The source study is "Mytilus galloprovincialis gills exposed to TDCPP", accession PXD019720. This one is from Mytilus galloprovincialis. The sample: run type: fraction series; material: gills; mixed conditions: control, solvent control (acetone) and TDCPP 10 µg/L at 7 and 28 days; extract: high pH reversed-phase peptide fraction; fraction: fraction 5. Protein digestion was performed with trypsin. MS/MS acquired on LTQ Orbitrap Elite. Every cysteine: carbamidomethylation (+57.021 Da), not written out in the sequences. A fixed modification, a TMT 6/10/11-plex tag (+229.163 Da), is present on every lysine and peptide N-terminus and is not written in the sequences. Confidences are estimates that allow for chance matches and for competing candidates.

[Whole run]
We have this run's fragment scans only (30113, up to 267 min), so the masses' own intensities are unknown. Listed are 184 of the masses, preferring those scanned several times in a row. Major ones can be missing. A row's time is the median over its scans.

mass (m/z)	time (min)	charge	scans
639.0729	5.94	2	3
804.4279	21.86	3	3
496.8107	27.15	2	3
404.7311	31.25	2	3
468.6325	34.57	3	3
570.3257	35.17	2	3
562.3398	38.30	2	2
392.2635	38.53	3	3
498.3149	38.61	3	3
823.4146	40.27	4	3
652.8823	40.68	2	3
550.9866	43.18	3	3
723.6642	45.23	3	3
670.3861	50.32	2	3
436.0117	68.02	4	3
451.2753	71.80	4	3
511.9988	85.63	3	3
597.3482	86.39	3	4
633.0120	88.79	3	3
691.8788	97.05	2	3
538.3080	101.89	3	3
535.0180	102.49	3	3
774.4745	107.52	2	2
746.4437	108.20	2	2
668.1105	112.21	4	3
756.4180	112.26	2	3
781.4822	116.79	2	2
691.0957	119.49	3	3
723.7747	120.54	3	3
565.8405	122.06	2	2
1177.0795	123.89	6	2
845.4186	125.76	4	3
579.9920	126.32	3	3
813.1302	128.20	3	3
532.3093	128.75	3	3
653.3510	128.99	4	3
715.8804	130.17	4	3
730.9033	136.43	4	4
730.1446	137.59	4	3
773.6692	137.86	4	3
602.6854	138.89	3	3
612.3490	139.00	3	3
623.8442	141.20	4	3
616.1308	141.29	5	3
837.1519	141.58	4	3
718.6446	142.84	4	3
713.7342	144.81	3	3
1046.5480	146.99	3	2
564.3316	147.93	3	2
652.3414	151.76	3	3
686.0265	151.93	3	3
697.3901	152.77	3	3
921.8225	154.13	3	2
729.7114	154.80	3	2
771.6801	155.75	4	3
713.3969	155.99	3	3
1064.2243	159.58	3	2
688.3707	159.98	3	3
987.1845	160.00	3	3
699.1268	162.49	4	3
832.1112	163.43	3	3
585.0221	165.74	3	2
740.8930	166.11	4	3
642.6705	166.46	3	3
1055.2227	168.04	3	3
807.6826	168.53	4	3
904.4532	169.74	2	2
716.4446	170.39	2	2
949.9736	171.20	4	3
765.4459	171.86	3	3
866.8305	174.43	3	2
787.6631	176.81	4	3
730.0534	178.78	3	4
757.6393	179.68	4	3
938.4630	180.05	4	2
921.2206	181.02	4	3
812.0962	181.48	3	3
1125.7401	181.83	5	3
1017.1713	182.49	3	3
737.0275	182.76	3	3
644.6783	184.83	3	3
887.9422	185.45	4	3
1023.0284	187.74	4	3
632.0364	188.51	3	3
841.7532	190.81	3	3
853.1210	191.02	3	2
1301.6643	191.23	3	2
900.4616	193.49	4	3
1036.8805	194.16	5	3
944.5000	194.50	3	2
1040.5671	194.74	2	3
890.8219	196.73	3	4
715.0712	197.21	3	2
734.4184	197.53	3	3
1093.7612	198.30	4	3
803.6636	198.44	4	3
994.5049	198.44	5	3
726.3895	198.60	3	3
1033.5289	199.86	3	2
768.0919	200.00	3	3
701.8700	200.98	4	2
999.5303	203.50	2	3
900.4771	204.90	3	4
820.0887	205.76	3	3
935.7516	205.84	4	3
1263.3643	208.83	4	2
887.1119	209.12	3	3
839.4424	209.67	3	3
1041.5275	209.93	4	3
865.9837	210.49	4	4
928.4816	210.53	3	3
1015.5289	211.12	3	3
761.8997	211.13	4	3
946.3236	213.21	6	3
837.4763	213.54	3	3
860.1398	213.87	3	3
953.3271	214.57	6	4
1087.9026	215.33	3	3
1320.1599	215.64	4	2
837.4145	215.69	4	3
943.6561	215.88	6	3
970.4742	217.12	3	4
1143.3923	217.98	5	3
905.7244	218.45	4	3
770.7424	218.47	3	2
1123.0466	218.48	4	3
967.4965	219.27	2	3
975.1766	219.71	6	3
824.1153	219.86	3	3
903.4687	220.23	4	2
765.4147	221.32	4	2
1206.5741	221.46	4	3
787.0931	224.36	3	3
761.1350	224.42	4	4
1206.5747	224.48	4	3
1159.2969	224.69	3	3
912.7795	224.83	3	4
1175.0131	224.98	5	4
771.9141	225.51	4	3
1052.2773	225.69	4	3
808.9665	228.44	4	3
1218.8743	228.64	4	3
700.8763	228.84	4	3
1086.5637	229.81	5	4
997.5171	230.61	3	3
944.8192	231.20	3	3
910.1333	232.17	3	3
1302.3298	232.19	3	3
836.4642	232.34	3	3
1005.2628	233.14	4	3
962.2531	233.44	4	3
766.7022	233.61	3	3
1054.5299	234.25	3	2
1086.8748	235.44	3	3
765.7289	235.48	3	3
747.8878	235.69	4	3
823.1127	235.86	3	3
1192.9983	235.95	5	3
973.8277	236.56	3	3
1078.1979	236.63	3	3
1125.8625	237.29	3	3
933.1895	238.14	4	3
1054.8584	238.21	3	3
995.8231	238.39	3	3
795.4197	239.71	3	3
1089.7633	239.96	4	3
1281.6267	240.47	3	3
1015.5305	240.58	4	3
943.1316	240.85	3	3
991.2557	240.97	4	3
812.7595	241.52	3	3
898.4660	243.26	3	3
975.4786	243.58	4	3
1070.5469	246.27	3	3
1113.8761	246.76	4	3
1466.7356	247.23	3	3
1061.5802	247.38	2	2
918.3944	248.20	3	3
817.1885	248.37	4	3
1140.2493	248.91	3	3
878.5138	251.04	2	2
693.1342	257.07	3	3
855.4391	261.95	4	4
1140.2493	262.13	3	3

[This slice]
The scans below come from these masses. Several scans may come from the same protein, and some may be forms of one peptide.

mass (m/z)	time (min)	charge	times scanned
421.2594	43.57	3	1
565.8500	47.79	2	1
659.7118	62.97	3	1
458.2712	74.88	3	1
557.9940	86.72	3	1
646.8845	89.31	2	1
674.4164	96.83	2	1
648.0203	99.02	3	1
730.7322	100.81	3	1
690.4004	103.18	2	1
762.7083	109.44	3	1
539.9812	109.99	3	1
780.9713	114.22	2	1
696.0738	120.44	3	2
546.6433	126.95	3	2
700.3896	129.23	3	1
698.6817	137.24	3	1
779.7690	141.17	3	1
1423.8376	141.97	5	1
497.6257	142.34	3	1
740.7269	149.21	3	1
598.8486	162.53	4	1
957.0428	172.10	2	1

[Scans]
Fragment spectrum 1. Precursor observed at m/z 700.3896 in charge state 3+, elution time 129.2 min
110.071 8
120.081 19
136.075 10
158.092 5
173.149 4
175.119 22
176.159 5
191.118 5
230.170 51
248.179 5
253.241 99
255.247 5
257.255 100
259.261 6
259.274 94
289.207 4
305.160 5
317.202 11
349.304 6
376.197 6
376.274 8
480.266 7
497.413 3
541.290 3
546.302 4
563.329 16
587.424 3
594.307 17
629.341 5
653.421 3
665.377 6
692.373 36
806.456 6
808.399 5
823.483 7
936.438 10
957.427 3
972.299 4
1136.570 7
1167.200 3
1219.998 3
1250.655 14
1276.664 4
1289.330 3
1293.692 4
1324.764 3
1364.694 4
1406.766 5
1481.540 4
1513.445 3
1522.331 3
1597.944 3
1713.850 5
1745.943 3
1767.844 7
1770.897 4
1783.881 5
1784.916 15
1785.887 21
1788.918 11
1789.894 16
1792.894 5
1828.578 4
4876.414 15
Annotation: y1 175.119, y5 563.329, y6 692.373, y8 936.438, y9 1293.692, y10 1406.766, b1 317.202, b2 480.266, b3 594.307, b5 806.456, y1-NH3 158.092, y2-NH3 305.160, y3-NH3 376.197, y5-NH3 546.302, y9-NH3 1276.664, a1 289.207, Imm-F 120.081, Imm-Y 136.075, cleaved tag 230.170
Likeliest peptide: SYNVLKEDEGIAFR - very high

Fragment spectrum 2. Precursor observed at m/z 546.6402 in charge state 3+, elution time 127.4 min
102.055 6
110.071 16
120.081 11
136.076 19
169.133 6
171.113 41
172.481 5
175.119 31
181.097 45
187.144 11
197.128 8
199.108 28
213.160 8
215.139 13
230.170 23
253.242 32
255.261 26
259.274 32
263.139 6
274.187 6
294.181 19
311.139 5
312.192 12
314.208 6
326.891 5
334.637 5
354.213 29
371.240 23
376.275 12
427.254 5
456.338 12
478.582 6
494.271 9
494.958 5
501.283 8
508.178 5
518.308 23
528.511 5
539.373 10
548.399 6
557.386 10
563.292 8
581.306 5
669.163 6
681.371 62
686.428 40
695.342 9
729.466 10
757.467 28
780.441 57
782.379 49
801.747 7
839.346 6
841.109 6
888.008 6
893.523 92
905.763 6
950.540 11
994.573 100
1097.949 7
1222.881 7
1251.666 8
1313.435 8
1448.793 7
Annotation: y1 175.119, y2 274.187, y4 494.271, y5 581.306, y6 695.342, y7 782.379, b2 456.338, b3 557.386, b4 686.428, b5 757.467, y5-H2O 563.292, b3-H2O 539.373, a5 729.466, Imm-E 102.055, Imm-Y 136.076, cleaved tag 230.170
Likeliest peptide: ILTEAVSNSGYVR - very high

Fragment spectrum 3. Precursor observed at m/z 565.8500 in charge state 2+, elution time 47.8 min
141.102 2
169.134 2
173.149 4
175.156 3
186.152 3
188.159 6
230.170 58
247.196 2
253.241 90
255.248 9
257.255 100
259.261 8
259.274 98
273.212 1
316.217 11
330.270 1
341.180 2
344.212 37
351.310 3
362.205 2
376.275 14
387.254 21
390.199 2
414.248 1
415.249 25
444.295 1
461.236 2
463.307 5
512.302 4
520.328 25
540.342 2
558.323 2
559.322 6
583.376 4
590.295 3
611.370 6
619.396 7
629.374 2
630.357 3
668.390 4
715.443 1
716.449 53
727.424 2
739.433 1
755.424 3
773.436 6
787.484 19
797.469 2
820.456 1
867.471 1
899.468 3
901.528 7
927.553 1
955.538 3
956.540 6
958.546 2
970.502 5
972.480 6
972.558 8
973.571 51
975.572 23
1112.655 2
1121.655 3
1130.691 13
Annotation: y1 376.275, y2 463.307, y3 520.328, y4 619.396, y5 716.449, y6 787.484, b1 344.212, b2 415.249, b3 512.302, b4 611.370, b5 668.390, b6 755.424, a1 316.217, a2 387.254, a4 583.376, a6 727.424, parent 1130.691, int. PVGS 341.180, cleaved tag 230.170
Likeliest peptide: NAPVGSK - very high

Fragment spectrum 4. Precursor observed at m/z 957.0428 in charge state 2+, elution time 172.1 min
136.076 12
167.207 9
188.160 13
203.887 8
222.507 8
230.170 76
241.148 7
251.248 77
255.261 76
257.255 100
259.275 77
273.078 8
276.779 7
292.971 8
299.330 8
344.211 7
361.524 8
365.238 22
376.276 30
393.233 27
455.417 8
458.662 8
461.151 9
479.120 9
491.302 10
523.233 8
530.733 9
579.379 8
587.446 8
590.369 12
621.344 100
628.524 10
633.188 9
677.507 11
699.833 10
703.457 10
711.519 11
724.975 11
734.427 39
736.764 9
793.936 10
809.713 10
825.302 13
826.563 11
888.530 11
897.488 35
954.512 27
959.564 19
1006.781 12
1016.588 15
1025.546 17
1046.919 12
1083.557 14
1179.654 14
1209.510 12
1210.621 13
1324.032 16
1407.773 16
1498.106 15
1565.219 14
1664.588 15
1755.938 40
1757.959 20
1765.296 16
Annotation: y1 376.276, y2 491.302, y3 590.369, y4 703.457, y6 888.530, y7 959.564, y8 1016.588, y9 1179.654, y11 1407.773, b1 393.233, b3 621.344, b4 734.427, b5 897.488, b6 954.512, b7 1025.546, b9 1210.621, a1 365.238, Imm-Y 136.076, cleaved tag 230.170
Likeliest peptide: YLDLYGAGQLVDK - very high

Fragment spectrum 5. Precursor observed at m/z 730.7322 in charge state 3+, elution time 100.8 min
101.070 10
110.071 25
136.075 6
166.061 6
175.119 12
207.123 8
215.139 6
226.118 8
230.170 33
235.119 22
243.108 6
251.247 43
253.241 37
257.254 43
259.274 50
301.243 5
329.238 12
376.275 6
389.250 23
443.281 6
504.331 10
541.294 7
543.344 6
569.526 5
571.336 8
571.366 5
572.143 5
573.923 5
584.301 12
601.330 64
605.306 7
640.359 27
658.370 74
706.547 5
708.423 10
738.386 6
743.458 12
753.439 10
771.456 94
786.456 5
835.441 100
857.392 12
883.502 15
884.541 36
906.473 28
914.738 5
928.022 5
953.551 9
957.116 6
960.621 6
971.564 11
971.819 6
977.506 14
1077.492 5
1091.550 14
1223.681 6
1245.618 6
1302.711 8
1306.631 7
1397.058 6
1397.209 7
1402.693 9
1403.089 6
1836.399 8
Annotation: y1 175.119, y3 389.250, y5 601.330, y6 738.386, y7 835.441, y8 906.473, y9 977.506, y10 1091.550, y12 1306.631, b1 329.238, b2 443.281, b3 571.336, b4 658.370, b5 771.456, b6 884.541, b7 971.564, y5-NH3 584.301, y13-NH3 1402.693, b4-H2O 640.359, b5-H2O 753.439, b7-H2O 953.551, a1 301.243, a3 543.344, a5 743.458, int. PH-CO 207.123, int. TL 215.139, int. PH 235.119, int. NQ 243.108, Imm-Q 101.070, Imm-H 110.071, cleaved tag 230.170
Likeliest peptide: VNQSLLSQNAAPHPDTLR - very high

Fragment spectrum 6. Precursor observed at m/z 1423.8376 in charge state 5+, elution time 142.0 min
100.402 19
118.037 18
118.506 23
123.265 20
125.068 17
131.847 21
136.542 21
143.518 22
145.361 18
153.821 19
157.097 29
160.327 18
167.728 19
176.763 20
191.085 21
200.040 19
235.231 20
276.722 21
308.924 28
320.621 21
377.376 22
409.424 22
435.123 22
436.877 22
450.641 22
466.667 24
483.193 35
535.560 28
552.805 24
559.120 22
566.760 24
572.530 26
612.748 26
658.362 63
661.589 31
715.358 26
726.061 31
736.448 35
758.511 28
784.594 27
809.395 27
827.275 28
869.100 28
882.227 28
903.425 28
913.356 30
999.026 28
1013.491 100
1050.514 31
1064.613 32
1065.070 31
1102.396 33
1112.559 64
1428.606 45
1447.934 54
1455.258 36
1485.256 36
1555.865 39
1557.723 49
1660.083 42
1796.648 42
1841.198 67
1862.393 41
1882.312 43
Annotation: no ion series assigned
Likeliest peptide: none found

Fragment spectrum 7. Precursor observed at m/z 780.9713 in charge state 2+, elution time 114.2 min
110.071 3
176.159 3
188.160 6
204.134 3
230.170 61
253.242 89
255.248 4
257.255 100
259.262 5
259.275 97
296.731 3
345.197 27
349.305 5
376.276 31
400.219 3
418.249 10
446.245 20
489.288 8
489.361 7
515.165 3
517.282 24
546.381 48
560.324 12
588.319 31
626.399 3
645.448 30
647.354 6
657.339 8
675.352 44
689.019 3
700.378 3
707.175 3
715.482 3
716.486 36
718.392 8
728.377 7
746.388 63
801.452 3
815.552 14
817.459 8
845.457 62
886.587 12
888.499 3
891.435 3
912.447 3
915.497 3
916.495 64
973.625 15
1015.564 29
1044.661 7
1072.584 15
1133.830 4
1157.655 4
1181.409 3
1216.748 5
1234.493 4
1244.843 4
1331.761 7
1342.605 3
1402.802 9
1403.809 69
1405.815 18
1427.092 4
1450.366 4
Annotation: y1 376.276, y2 489.361, y3 546.381, y4 645.448, y5 716.486, y6 815.552, y7 886.587, y8 973.625, y9 1044.661, y11 1216.748, b1 345.197, b2 446.245, b3 517.282, b4 588.319, b5 675.352, b6 746.388, b7 845.457, b8 916.495, b9 1015.564, b10 1072.584, b5-H2O 657.339, b6-H2O 728.377, a2 418.249, a3 489.288, a4 560.324, a5 647.354, a6 718.392, a7 817.459, a8 888.499, cleaved tag 230.170
Likeliest peptide: DTAASAVAVGLK - very high

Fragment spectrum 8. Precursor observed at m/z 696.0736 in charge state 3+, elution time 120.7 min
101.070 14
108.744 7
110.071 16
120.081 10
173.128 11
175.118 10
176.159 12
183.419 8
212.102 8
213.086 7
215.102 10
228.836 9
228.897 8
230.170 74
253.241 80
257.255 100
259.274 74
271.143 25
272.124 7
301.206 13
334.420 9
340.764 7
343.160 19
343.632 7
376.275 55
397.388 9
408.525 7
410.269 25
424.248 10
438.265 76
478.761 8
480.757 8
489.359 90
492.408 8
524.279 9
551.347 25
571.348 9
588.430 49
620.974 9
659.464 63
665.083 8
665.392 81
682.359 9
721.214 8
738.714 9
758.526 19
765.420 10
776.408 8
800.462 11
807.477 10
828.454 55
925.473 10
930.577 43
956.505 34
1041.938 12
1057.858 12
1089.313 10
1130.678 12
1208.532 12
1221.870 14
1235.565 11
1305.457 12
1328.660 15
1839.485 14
Annotation: y1 376.275, y2 489.359, y3 588.430, y4 659.464, y5 758.526, y7 930.577, b1 301.206, b2 438.265, b3 551.347, b4 665.392, b5 828.454, b6 956.505, b6++ 478.761, b10 1328.660, a2 410.269, a5 800.462, int. DV 215.102, int. VGD 272.124, int. GDVA 343.160, Imm-Q 101.070, Imm-H 110.071, cleaved tag 230.170
Likeliest peptide: AHLNYQTVGDVAVIK - very high

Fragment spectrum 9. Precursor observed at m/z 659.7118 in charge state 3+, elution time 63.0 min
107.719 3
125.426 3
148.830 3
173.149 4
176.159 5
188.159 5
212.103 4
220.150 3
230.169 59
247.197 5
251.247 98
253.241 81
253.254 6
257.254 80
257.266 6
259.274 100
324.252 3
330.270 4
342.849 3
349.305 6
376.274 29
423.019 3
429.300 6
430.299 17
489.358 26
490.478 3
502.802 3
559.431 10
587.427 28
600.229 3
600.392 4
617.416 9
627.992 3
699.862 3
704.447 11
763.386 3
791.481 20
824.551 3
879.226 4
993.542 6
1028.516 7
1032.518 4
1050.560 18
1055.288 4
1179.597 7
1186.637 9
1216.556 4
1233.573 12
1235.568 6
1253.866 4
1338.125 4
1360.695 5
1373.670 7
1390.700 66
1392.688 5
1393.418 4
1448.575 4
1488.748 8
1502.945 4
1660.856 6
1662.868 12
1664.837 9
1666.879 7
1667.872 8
Annotation: y1 376.274, y2 489.358, y3 617.416, y4 704.447, y5 791.481, y7 993.542, y8 1050.560, y9 1179.597, y11 1390.700, b1 587.427, b7 1186.637, b9 1360.695, y3-NH3 600.392, y11-NH3 1373.670, a1 559.431, cleaved tag 230.169
Likeliest peptide: KPNEGSDSSQLK - very high

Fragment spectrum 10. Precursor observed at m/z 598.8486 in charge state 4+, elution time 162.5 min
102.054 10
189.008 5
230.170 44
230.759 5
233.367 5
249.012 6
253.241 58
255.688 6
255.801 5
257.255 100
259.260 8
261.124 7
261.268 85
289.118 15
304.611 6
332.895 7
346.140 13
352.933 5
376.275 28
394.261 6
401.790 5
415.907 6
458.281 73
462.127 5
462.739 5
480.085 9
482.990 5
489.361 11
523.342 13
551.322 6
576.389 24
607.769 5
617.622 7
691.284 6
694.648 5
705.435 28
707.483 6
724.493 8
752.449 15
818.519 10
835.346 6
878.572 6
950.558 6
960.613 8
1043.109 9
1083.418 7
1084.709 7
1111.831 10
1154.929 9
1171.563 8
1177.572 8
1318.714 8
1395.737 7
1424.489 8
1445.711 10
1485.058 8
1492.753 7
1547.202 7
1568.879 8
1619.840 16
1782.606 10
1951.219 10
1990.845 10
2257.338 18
Annotation: y1 376.275, y2 489.361, y3 576.389, y4 705.435, y5 818.519, b2 458.281, Imm-E 102.054, cleaved tag 230.170
Likeliest peptide: LDLRDDKEMLESLK - high

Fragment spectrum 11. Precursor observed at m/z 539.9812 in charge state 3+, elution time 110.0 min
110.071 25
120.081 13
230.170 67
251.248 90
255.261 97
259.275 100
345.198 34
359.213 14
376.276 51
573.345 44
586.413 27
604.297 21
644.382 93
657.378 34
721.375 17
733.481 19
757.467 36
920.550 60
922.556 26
Annotation: no ion series assigned
Likeliest peptide: unassigned

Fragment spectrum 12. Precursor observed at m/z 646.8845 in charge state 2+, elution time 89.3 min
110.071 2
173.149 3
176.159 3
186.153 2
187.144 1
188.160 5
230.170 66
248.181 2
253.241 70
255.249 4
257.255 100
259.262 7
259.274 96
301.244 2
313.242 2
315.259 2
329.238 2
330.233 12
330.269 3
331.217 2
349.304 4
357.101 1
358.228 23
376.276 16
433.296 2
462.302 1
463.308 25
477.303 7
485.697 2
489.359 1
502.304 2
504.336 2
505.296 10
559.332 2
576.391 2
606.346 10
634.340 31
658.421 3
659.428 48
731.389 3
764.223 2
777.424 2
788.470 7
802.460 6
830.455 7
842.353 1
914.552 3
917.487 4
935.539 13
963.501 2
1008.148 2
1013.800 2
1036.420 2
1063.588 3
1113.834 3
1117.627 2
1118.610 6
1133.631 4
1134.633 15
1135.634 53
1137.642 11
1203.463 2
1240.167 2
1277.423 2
Annotation: y1 376.276, y2 463.308, y4 659.428, y5 788.470, y6 935.539, b1 358.228, b2 505.296, b3 634.340, b4 731.389, b5 830.455, b6 917.487, a1 330.233, a2 477.303, a3 606.346, a5 802.460, cleaved tag 230.170
Likeliest peptide: QFEPVSK - very high

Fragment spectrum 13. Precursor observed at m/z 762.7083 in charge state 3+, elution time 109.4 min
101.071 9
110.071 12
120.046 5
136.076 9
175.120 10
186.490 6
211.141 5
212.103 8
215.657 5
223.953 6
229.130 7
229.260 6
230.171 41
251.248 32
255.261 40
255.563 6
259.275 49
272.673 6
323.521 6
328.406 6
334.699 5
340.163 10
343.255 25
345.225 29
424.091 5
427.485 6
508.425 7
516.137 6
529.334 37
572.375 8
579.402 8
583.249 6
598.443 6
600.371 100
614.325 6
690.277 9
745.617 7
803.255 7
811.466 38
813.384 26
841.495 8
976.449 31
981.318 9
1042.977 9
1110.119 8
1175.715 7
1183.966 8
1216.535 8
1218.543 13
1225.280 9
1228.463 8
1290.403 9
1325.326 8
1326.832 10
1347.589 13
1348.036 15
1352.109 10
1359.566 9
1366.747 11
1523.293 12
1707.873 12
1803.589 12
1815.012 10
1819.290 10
Annotation: y1 175.120, y3 345.225, y7 813.384, y8 976.449, y10 1218.543, y11 1347.589, b1 343.255, b2 529.334, b3 600.371, b5 811.466, a3 572.375, int. PNQ 340.163, int. PNQEN 583.249, Imm-Q 101.071, Imm-H 110.071, Imm-Y 136.076, cleaved tag 230.171
Likeliest peptide: LWAPNQENQYSEHDGLR - very high

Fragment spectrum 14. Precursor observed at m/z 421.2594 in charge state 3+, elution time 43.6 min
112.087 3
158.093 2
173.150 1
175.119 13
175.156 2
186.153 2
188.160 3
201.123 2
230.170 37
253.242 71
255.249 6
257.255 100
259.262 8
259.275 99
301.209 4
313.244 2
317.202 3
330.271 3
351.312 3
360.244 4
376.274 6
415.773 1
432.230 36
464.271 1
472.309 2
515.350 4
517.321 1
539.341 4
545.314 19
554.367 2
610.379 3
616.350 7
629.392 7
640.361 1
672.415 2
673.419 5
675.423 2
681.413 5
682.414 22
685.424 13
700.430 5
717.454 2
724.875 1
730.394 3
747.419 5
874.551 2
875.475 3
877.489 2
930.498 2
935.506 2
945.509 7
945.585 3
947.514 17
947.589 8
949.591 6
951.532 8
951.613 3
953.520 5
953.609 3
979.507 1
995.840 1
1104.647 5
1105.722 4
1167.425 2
Annotation: y1 175.119, y4 717.454, y5++ 415.773, b1 317.202, b2 432.230, b3 545.314, b4 616.350, b5 730.394, y1-NH3 158.093, y2-NH3 515.350, y3-NH3 629.392, y4-NH3 700.430, a3 517.321, Imm-R-NH3 112.087, cleaved tag 230.170
Likeliest peptide: SDLANKR - high

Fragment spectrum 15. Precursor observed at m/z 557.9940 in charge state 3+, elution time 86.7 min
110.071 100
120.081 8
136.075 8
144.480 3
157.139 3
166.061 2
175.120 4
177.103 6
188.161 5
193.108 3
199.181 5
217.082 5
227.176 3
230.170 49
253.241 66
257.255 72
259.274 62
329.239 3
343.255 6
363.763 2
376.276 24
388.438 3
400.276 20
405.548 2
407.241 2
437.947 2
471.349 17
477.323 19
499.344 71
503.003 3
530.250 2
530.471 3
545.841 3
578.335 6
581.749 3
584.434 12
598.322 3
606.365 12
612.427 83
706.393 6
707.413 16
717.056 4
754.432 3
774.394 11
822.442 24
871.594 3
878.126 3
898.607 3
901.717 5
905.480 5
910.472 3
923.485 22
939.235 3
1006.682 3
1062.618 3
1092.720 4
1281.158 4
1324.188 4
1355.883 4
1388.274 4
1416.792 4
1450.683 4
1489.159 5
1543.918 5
Annotation: y1 376.276, y2 477.323, y3 606.365, y4 707.413, y5 822.442, y6 923.485, b1 343.255, b2 400.276, b3 499.344, b4 612.427, y6-H2O 905.480, a3 471.349, a4 584.434, int. TD 217.082, int. GVLH 407.241, Imm-H 110.071, cleaved tag 230.170
Likeliest peptide: IGVLHTDTETK - very high

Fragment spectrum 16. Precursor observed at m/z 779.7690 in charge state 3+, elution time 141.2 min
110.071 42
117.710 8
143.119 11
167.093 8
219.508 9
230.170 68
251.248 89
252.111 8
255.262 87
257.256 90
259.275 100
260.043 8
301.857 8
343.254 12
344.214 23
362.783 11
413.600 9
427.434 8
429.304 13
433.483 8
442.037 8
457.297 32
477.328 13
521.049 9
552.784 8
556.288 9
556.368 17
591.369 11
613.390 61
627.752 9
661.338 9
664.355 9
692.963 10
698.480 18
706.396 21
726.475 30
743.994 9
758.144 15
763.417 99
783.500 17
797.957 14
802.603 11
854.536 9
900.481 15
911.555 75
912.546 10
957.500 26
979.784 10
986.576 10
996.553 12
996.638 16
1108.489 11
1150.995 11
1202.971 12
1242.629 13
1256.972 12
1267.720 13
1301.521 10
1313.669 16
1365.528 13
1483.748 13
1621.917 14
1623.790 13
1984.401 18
Annotation: y2 477.328, y3 591.369, y4 706.396, y5 763.417, y6 900.481, y7 957.500, y10 1242.629, y11 1313.669, b1 344.214, b2 457.297, b3 556.368, b4 613.390, b5 726.475, b6 783.500, b7 854.536, b8 911.555, b12 1267.720, a2 429.304, a5 698.480, int. GHG 252.111, Imm-H 110.071, cleaved tag 230.170
Likeliest peptide: NIVGIGAGIADGLGHGDNTK - very high

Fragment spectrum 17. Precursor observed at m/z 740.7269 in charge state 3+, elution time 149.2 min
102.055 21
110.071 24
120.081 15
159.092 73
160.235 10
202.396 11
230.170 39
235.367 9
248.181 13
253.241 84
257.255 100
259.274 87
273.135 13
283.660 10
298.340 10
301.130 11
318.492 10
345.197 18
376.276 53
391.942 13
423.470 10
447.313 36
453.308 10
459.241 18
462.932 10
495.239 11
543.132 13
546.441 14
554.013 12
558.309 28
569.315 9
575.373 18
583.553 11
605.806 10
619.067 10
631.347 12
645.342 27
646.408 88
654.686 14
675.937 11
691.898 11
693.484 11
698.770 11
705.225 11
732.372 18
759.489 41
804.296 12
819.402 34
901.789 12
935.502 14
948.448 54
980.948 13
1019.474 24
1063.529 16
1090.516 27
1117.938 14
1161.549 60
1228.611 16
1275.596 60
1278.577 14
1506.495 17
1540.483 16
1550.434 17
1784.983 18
Annotation: y1 376.276, y2 447.313, y3 575.373, y4 646.408, y5 759.489, b1 345.197, b2 459.241, b3 558.309, b4 645.342, b5 732.372, b6 819.402, b7 948.448, b8 1019.474, b9 1090.516, b10 1161.549, b11 1275.596, int. NW-CO 273.135, int. NW 301.130, Imm-E 102.055, Imm-W 159.092, cleaved tag 230.170
Likeliest peptide: DNVSSSEAAANWLAQAK - very high

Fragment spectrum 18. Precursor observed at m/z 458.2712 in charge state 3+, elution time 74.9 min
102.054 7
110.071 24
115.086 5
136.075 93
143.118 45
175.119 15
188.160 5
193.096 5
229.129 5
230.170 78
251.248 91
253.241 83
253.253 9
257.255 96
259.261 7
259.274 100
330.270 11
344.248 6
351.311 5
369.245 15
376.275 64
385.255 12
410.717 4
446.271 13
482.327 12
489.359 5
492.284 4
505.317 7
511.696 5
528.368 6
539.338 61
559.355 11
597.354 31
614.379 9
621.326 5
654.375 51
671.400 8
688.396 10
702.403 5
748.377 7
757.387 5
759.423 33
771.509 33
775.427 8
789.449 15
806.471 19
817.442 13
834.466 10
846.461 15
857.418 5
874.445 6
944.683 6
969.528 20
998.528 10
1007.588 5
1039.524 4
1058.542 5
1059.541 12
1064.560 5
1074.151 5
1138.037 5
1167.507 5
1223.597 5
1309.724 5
Annotation: y1 376.275, y2 539.338, y3 702.403, y4 759.423, y5 874.445, b3 614.379, b4 671.400, b5 834.466, y5-NH3 857.418, y6-H2O 969.528, b2-NH3 482.327, b3-NH3 597.354, b4-NH3 654.375, b5-NH3 817.442, a5 806.471, Imm-Y 136.075, cleaved tag 230.170
Likeliest peptide: RLDGYYK - very high

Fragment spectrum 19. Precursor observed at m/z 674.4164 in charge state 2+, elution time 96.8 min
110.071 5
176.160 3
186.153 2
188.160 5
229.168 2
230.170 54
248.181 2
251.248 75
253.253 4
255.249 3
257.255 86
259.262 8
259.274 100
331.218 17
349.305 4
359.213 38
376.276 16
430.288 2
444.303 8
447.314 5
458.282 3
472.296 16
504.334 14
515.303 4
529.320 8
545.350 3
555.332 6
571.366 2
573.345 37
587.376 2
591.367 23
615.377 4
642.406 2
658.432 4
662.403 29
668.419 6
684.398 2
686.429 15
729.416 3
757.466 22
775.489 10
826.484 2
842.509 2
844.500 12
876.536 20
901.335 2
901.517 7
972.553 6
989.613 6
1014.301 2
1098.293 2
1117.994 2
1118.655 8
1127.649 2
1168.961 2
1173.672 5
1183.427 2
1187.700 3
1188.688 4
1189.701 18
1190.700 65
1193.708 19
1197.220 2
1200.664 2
Annotation: y1 376.276, y2 447.314, y3 504.334, y4 591.367, y5 662.403, y6 775.489, y7 876.536, y8 989.613, b1 359.213, b2 472.296, b3 573.345, b4 686.429, b5 757.466, b6 844.500, b7 901.517, b8 972.553, y2-NH3 430.288, b3-H2O 555.332, b4-H2O 668.419, b6-H2O 826.484, a1 331.218, a2 444.303, a3 545.350, a4 658.432, cleaved tag 230.170
Likeliest peptide: ELTIASGAK - very high

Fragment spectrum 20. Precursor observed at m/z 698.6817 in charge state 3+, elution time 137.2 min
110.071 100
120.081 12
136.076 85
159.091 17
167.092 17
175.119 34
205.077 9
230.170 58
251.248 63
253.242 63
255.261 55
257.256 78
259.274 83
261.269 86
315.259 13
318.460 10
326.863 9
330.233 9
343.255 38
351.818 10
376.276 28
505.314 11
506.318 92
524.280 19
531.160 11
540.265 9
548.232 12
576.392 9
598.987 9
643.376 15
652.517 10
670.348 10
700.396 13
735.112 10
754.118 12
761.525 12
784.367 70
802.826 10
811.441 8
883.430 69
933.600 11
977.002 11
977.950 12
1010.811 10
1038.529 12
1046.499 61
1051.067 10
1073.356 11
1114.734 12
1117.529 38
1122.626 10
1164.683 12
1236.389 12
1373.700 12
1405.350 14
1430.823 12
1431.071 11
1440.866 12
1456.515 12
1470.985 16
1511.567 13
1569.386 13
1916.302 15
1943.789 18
Annotation: y1 175.119, y4 524.280, y6 784.367, y7 883.430, y8 1046.499, y9 1117.529, b1 343.255, b2 506.318, b3 643.376, b4 700.396, a1 315.259, Imm-H 110.071, Imm-Y 136.076, cleaved tag 230.170
Likeliest peptide: LYHGNYAYVMESYVR - very high

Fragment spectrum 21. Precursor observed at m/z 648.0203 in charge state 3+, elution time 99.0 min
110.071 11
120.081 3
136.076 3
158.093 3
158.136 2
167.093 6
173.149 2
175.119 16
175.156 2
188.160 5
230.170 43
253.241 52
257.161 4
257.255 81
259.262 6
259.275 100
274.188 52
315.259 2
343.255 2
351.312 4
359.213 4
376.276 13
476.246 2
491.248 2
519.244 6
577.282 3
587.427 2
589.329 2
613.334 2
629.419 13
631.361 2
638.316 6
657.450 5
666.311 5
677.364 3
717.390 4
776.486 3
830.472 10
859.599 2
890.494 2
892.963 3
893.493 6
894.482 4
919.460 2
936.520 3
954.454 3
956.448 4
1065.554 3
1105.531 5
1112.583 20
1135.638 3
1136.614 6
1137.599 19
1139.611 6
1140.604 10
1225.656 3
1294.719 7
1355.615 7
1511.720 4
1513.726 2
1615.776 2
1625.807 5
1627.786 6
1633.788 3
Annotation: y1 175.119, y2 274.188, y4 476.246, y5 589.329, y6 717.390, y7 830.472, y9 1105.531, y11 1355.615, b1 587.427, b5 1112.583, b6 1225.656, b6++ 613.334, b7++ 677.364, y1-NH3 158.093, y2-NH3 257.161, Imm-Y 136.076, cleaved tag 230.170
Likeliest peptide: KSYCDLQISDVR - very high

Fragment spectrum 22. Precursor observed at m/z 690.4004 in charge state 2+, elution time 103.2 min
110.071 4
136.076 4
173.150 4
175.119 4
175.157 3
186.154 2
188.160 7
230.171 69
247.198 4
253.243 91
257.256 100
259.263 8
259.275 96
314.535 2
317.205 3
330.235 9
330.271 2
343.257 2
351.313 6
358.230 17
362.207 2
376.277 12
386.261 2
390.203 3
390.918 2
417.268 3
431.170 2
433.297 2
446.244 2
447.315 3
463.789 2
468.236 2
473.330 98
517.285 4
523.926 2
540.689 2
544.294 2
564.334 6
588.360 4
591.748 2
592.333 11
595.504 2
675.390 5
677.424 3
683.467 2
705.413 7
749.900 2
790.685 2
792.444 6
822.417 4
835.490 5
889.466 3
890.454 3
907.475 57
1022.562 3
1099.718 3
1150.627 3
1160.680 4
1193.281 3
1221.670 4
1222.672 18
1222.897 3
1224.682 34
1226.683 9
Annotation: y1 376.277, y2 473.330, y3 588.360, y4 675.390, y7 1022.562, b1 358.230, b3 592.333, b4 705.413, b5 792.444, b6 907.475, b6-H2O 889.466, b6-NH3 890.454, a1 330.235, a2 417.268, a3 564.334, a4 677.424, cleaved tag 230.171
Likeliest peptide: QSFLSDPK - very high

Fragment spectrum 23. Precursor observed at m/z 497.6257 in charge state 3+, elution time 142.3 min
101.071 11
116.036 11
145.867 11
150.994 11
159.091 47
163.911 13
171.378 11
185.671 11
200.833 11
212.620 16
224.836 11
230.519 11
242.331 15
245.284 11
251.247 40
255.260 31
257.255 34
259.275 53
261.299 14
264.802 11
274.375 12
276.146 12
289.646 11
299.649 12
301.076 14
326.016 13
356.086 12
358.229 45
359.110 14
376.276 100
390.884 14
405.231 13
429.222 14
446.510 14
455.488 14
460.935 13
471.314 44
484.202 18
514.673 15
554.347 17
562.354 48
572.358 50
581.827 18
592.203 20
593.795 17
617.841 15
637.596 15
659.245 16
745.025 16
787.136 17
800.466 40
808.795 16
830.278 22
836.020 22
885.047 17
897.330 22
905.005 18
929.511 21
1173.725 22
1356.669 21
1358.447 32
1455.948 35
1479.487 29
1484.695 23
Annotation: y1 376.276, y2 562.354, b1 358.229, b2 471.314, b3 572.358, b5 800.466, b6 929.511, b3-H2O 554.347, Imm-Q 101.071, Imm-W 159.091
Likeliest peptide: QLTLDEWK - very high

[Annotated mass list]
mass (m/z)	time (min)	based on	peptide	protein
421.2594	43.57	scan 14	SDLANKR	small monomeric GTPase (A0A8B6H9Y1)
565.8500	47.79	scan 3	NAPVGSK	Actin-related protein 2/3 complex subunit 5 (A0A8B6DAL8)
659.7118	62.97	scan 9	KPNEGSDSSQLK	Plasminogen activator inhibitor 1 RNA-binding protein (A0A8B6ETX6)
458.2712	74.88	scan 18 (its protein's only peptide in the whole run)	RLDGYYK	Glycine cleavage system P protein (A0A8B6EPE6) (rests on one peptide)
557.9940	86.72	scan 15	IGVLHTDTETK	C1q domain-containing protein (A0A8B6FXF1)
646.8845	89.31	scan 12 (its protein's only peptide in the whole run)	QFEPVSK	Asparaginyl-tRNA synthetase (A0A8B6H8N6) (rests on one peptide)
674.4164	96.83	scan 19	ELTIASGAK	G8 domain-containing protein (A0A8B6BGH7)
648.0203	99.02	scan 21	KSYCDLQISDVR	Coatomer subunit delta (A0A8B6E248)
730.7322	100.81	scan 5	VNQSLLSQNAAPHPDTLR	DUF5580 domain-containing protein (A0A8B6D7Z3)
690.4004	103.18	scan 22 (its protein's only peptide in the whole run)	QSFLSDPK	Bleomycin hydrolase (A0A8B6C004) (rests on one peptide)
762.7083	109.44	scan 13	LWAPNQENQYSEHDGLR	Hemicentin (A0A8B6H3R2)
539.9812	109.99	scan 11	unknown	-
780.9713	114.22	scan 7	DTAASAVAVGLK	Trifunctional enzyme subunit alpha, mitochondrial (A0A8B6CMG1)
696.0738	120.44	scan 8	AHLNYQTVGDVAVIK	Trifunctional enzyme subunit alpha, mitochondrial (A0A8B6CMG1)
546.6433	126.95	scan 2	ILTEAVSNSGYVR	G8 domain-containing protein (A0A8B6BGH7)
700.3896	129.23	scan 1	SYNVLKEDEGIAFR	thioredoxin-dependent peroxiredoxin (A0A8B6FK09)
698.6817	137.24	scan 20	LYHGNYAYVMESYVR	G8 domain-containing protein (A0A8B6BGH7)
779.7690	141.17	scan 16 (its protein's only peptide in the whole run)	NIVGIGAGIADGLGHGDNTK	Glycerol-3-phosphate dehydrogenase [NAD(+)] (A0A8B6H6J5) (rests on one peptide)
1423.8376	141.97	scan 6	unknown	-
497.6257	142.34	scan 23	QLTLDEWK	Plasminogen activator inhibitor 1 RNA-binding protein (A0A8B6ETX6)
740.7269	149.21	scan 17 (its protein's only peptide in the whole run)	DNVSSSEAAANWLAQAK	Cilia- and flagella-associated protein 36 (A0A8B6C0Q6) (rests on one peptide)
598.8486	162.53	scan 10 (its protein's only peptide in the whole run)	LDLRDDKEMLESLK	Ras-related C3 botulinum toxin substrate 1 (A0A8B6CHU5) (rests on one peptide)
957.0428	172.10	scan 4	YLDLYGAGQLVDK	Trifunctional enzyme subunit alpha, mitochondrial (A0A8B6CMG1)

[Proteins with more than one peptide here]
- Scans 2, 19 and 20: 3 peptides of G8 domain-containing protein (MGAL_10B015038, A0A8B6BGH7). These scans cover residues 62-70, 290-304 and 931-943 of its 1107 residues.
- Scans 4, 7 and 8: 3 peptides of Trifunctional enzyme subunit alpha, mitochondrial (MGAL_10B033388, A0A8B6CMG1). These scans cover residues 38-52, 521-532 and 720-732 of its 764 residues.
- Scans 9 and 23: 2 peptides of Plasminogen activator inhibitor 1 RNA-binding protein (MGAL_10B051678, A0A8B6ETX6). These scans cover residues 19-26 and 42-53 of its 148 residues.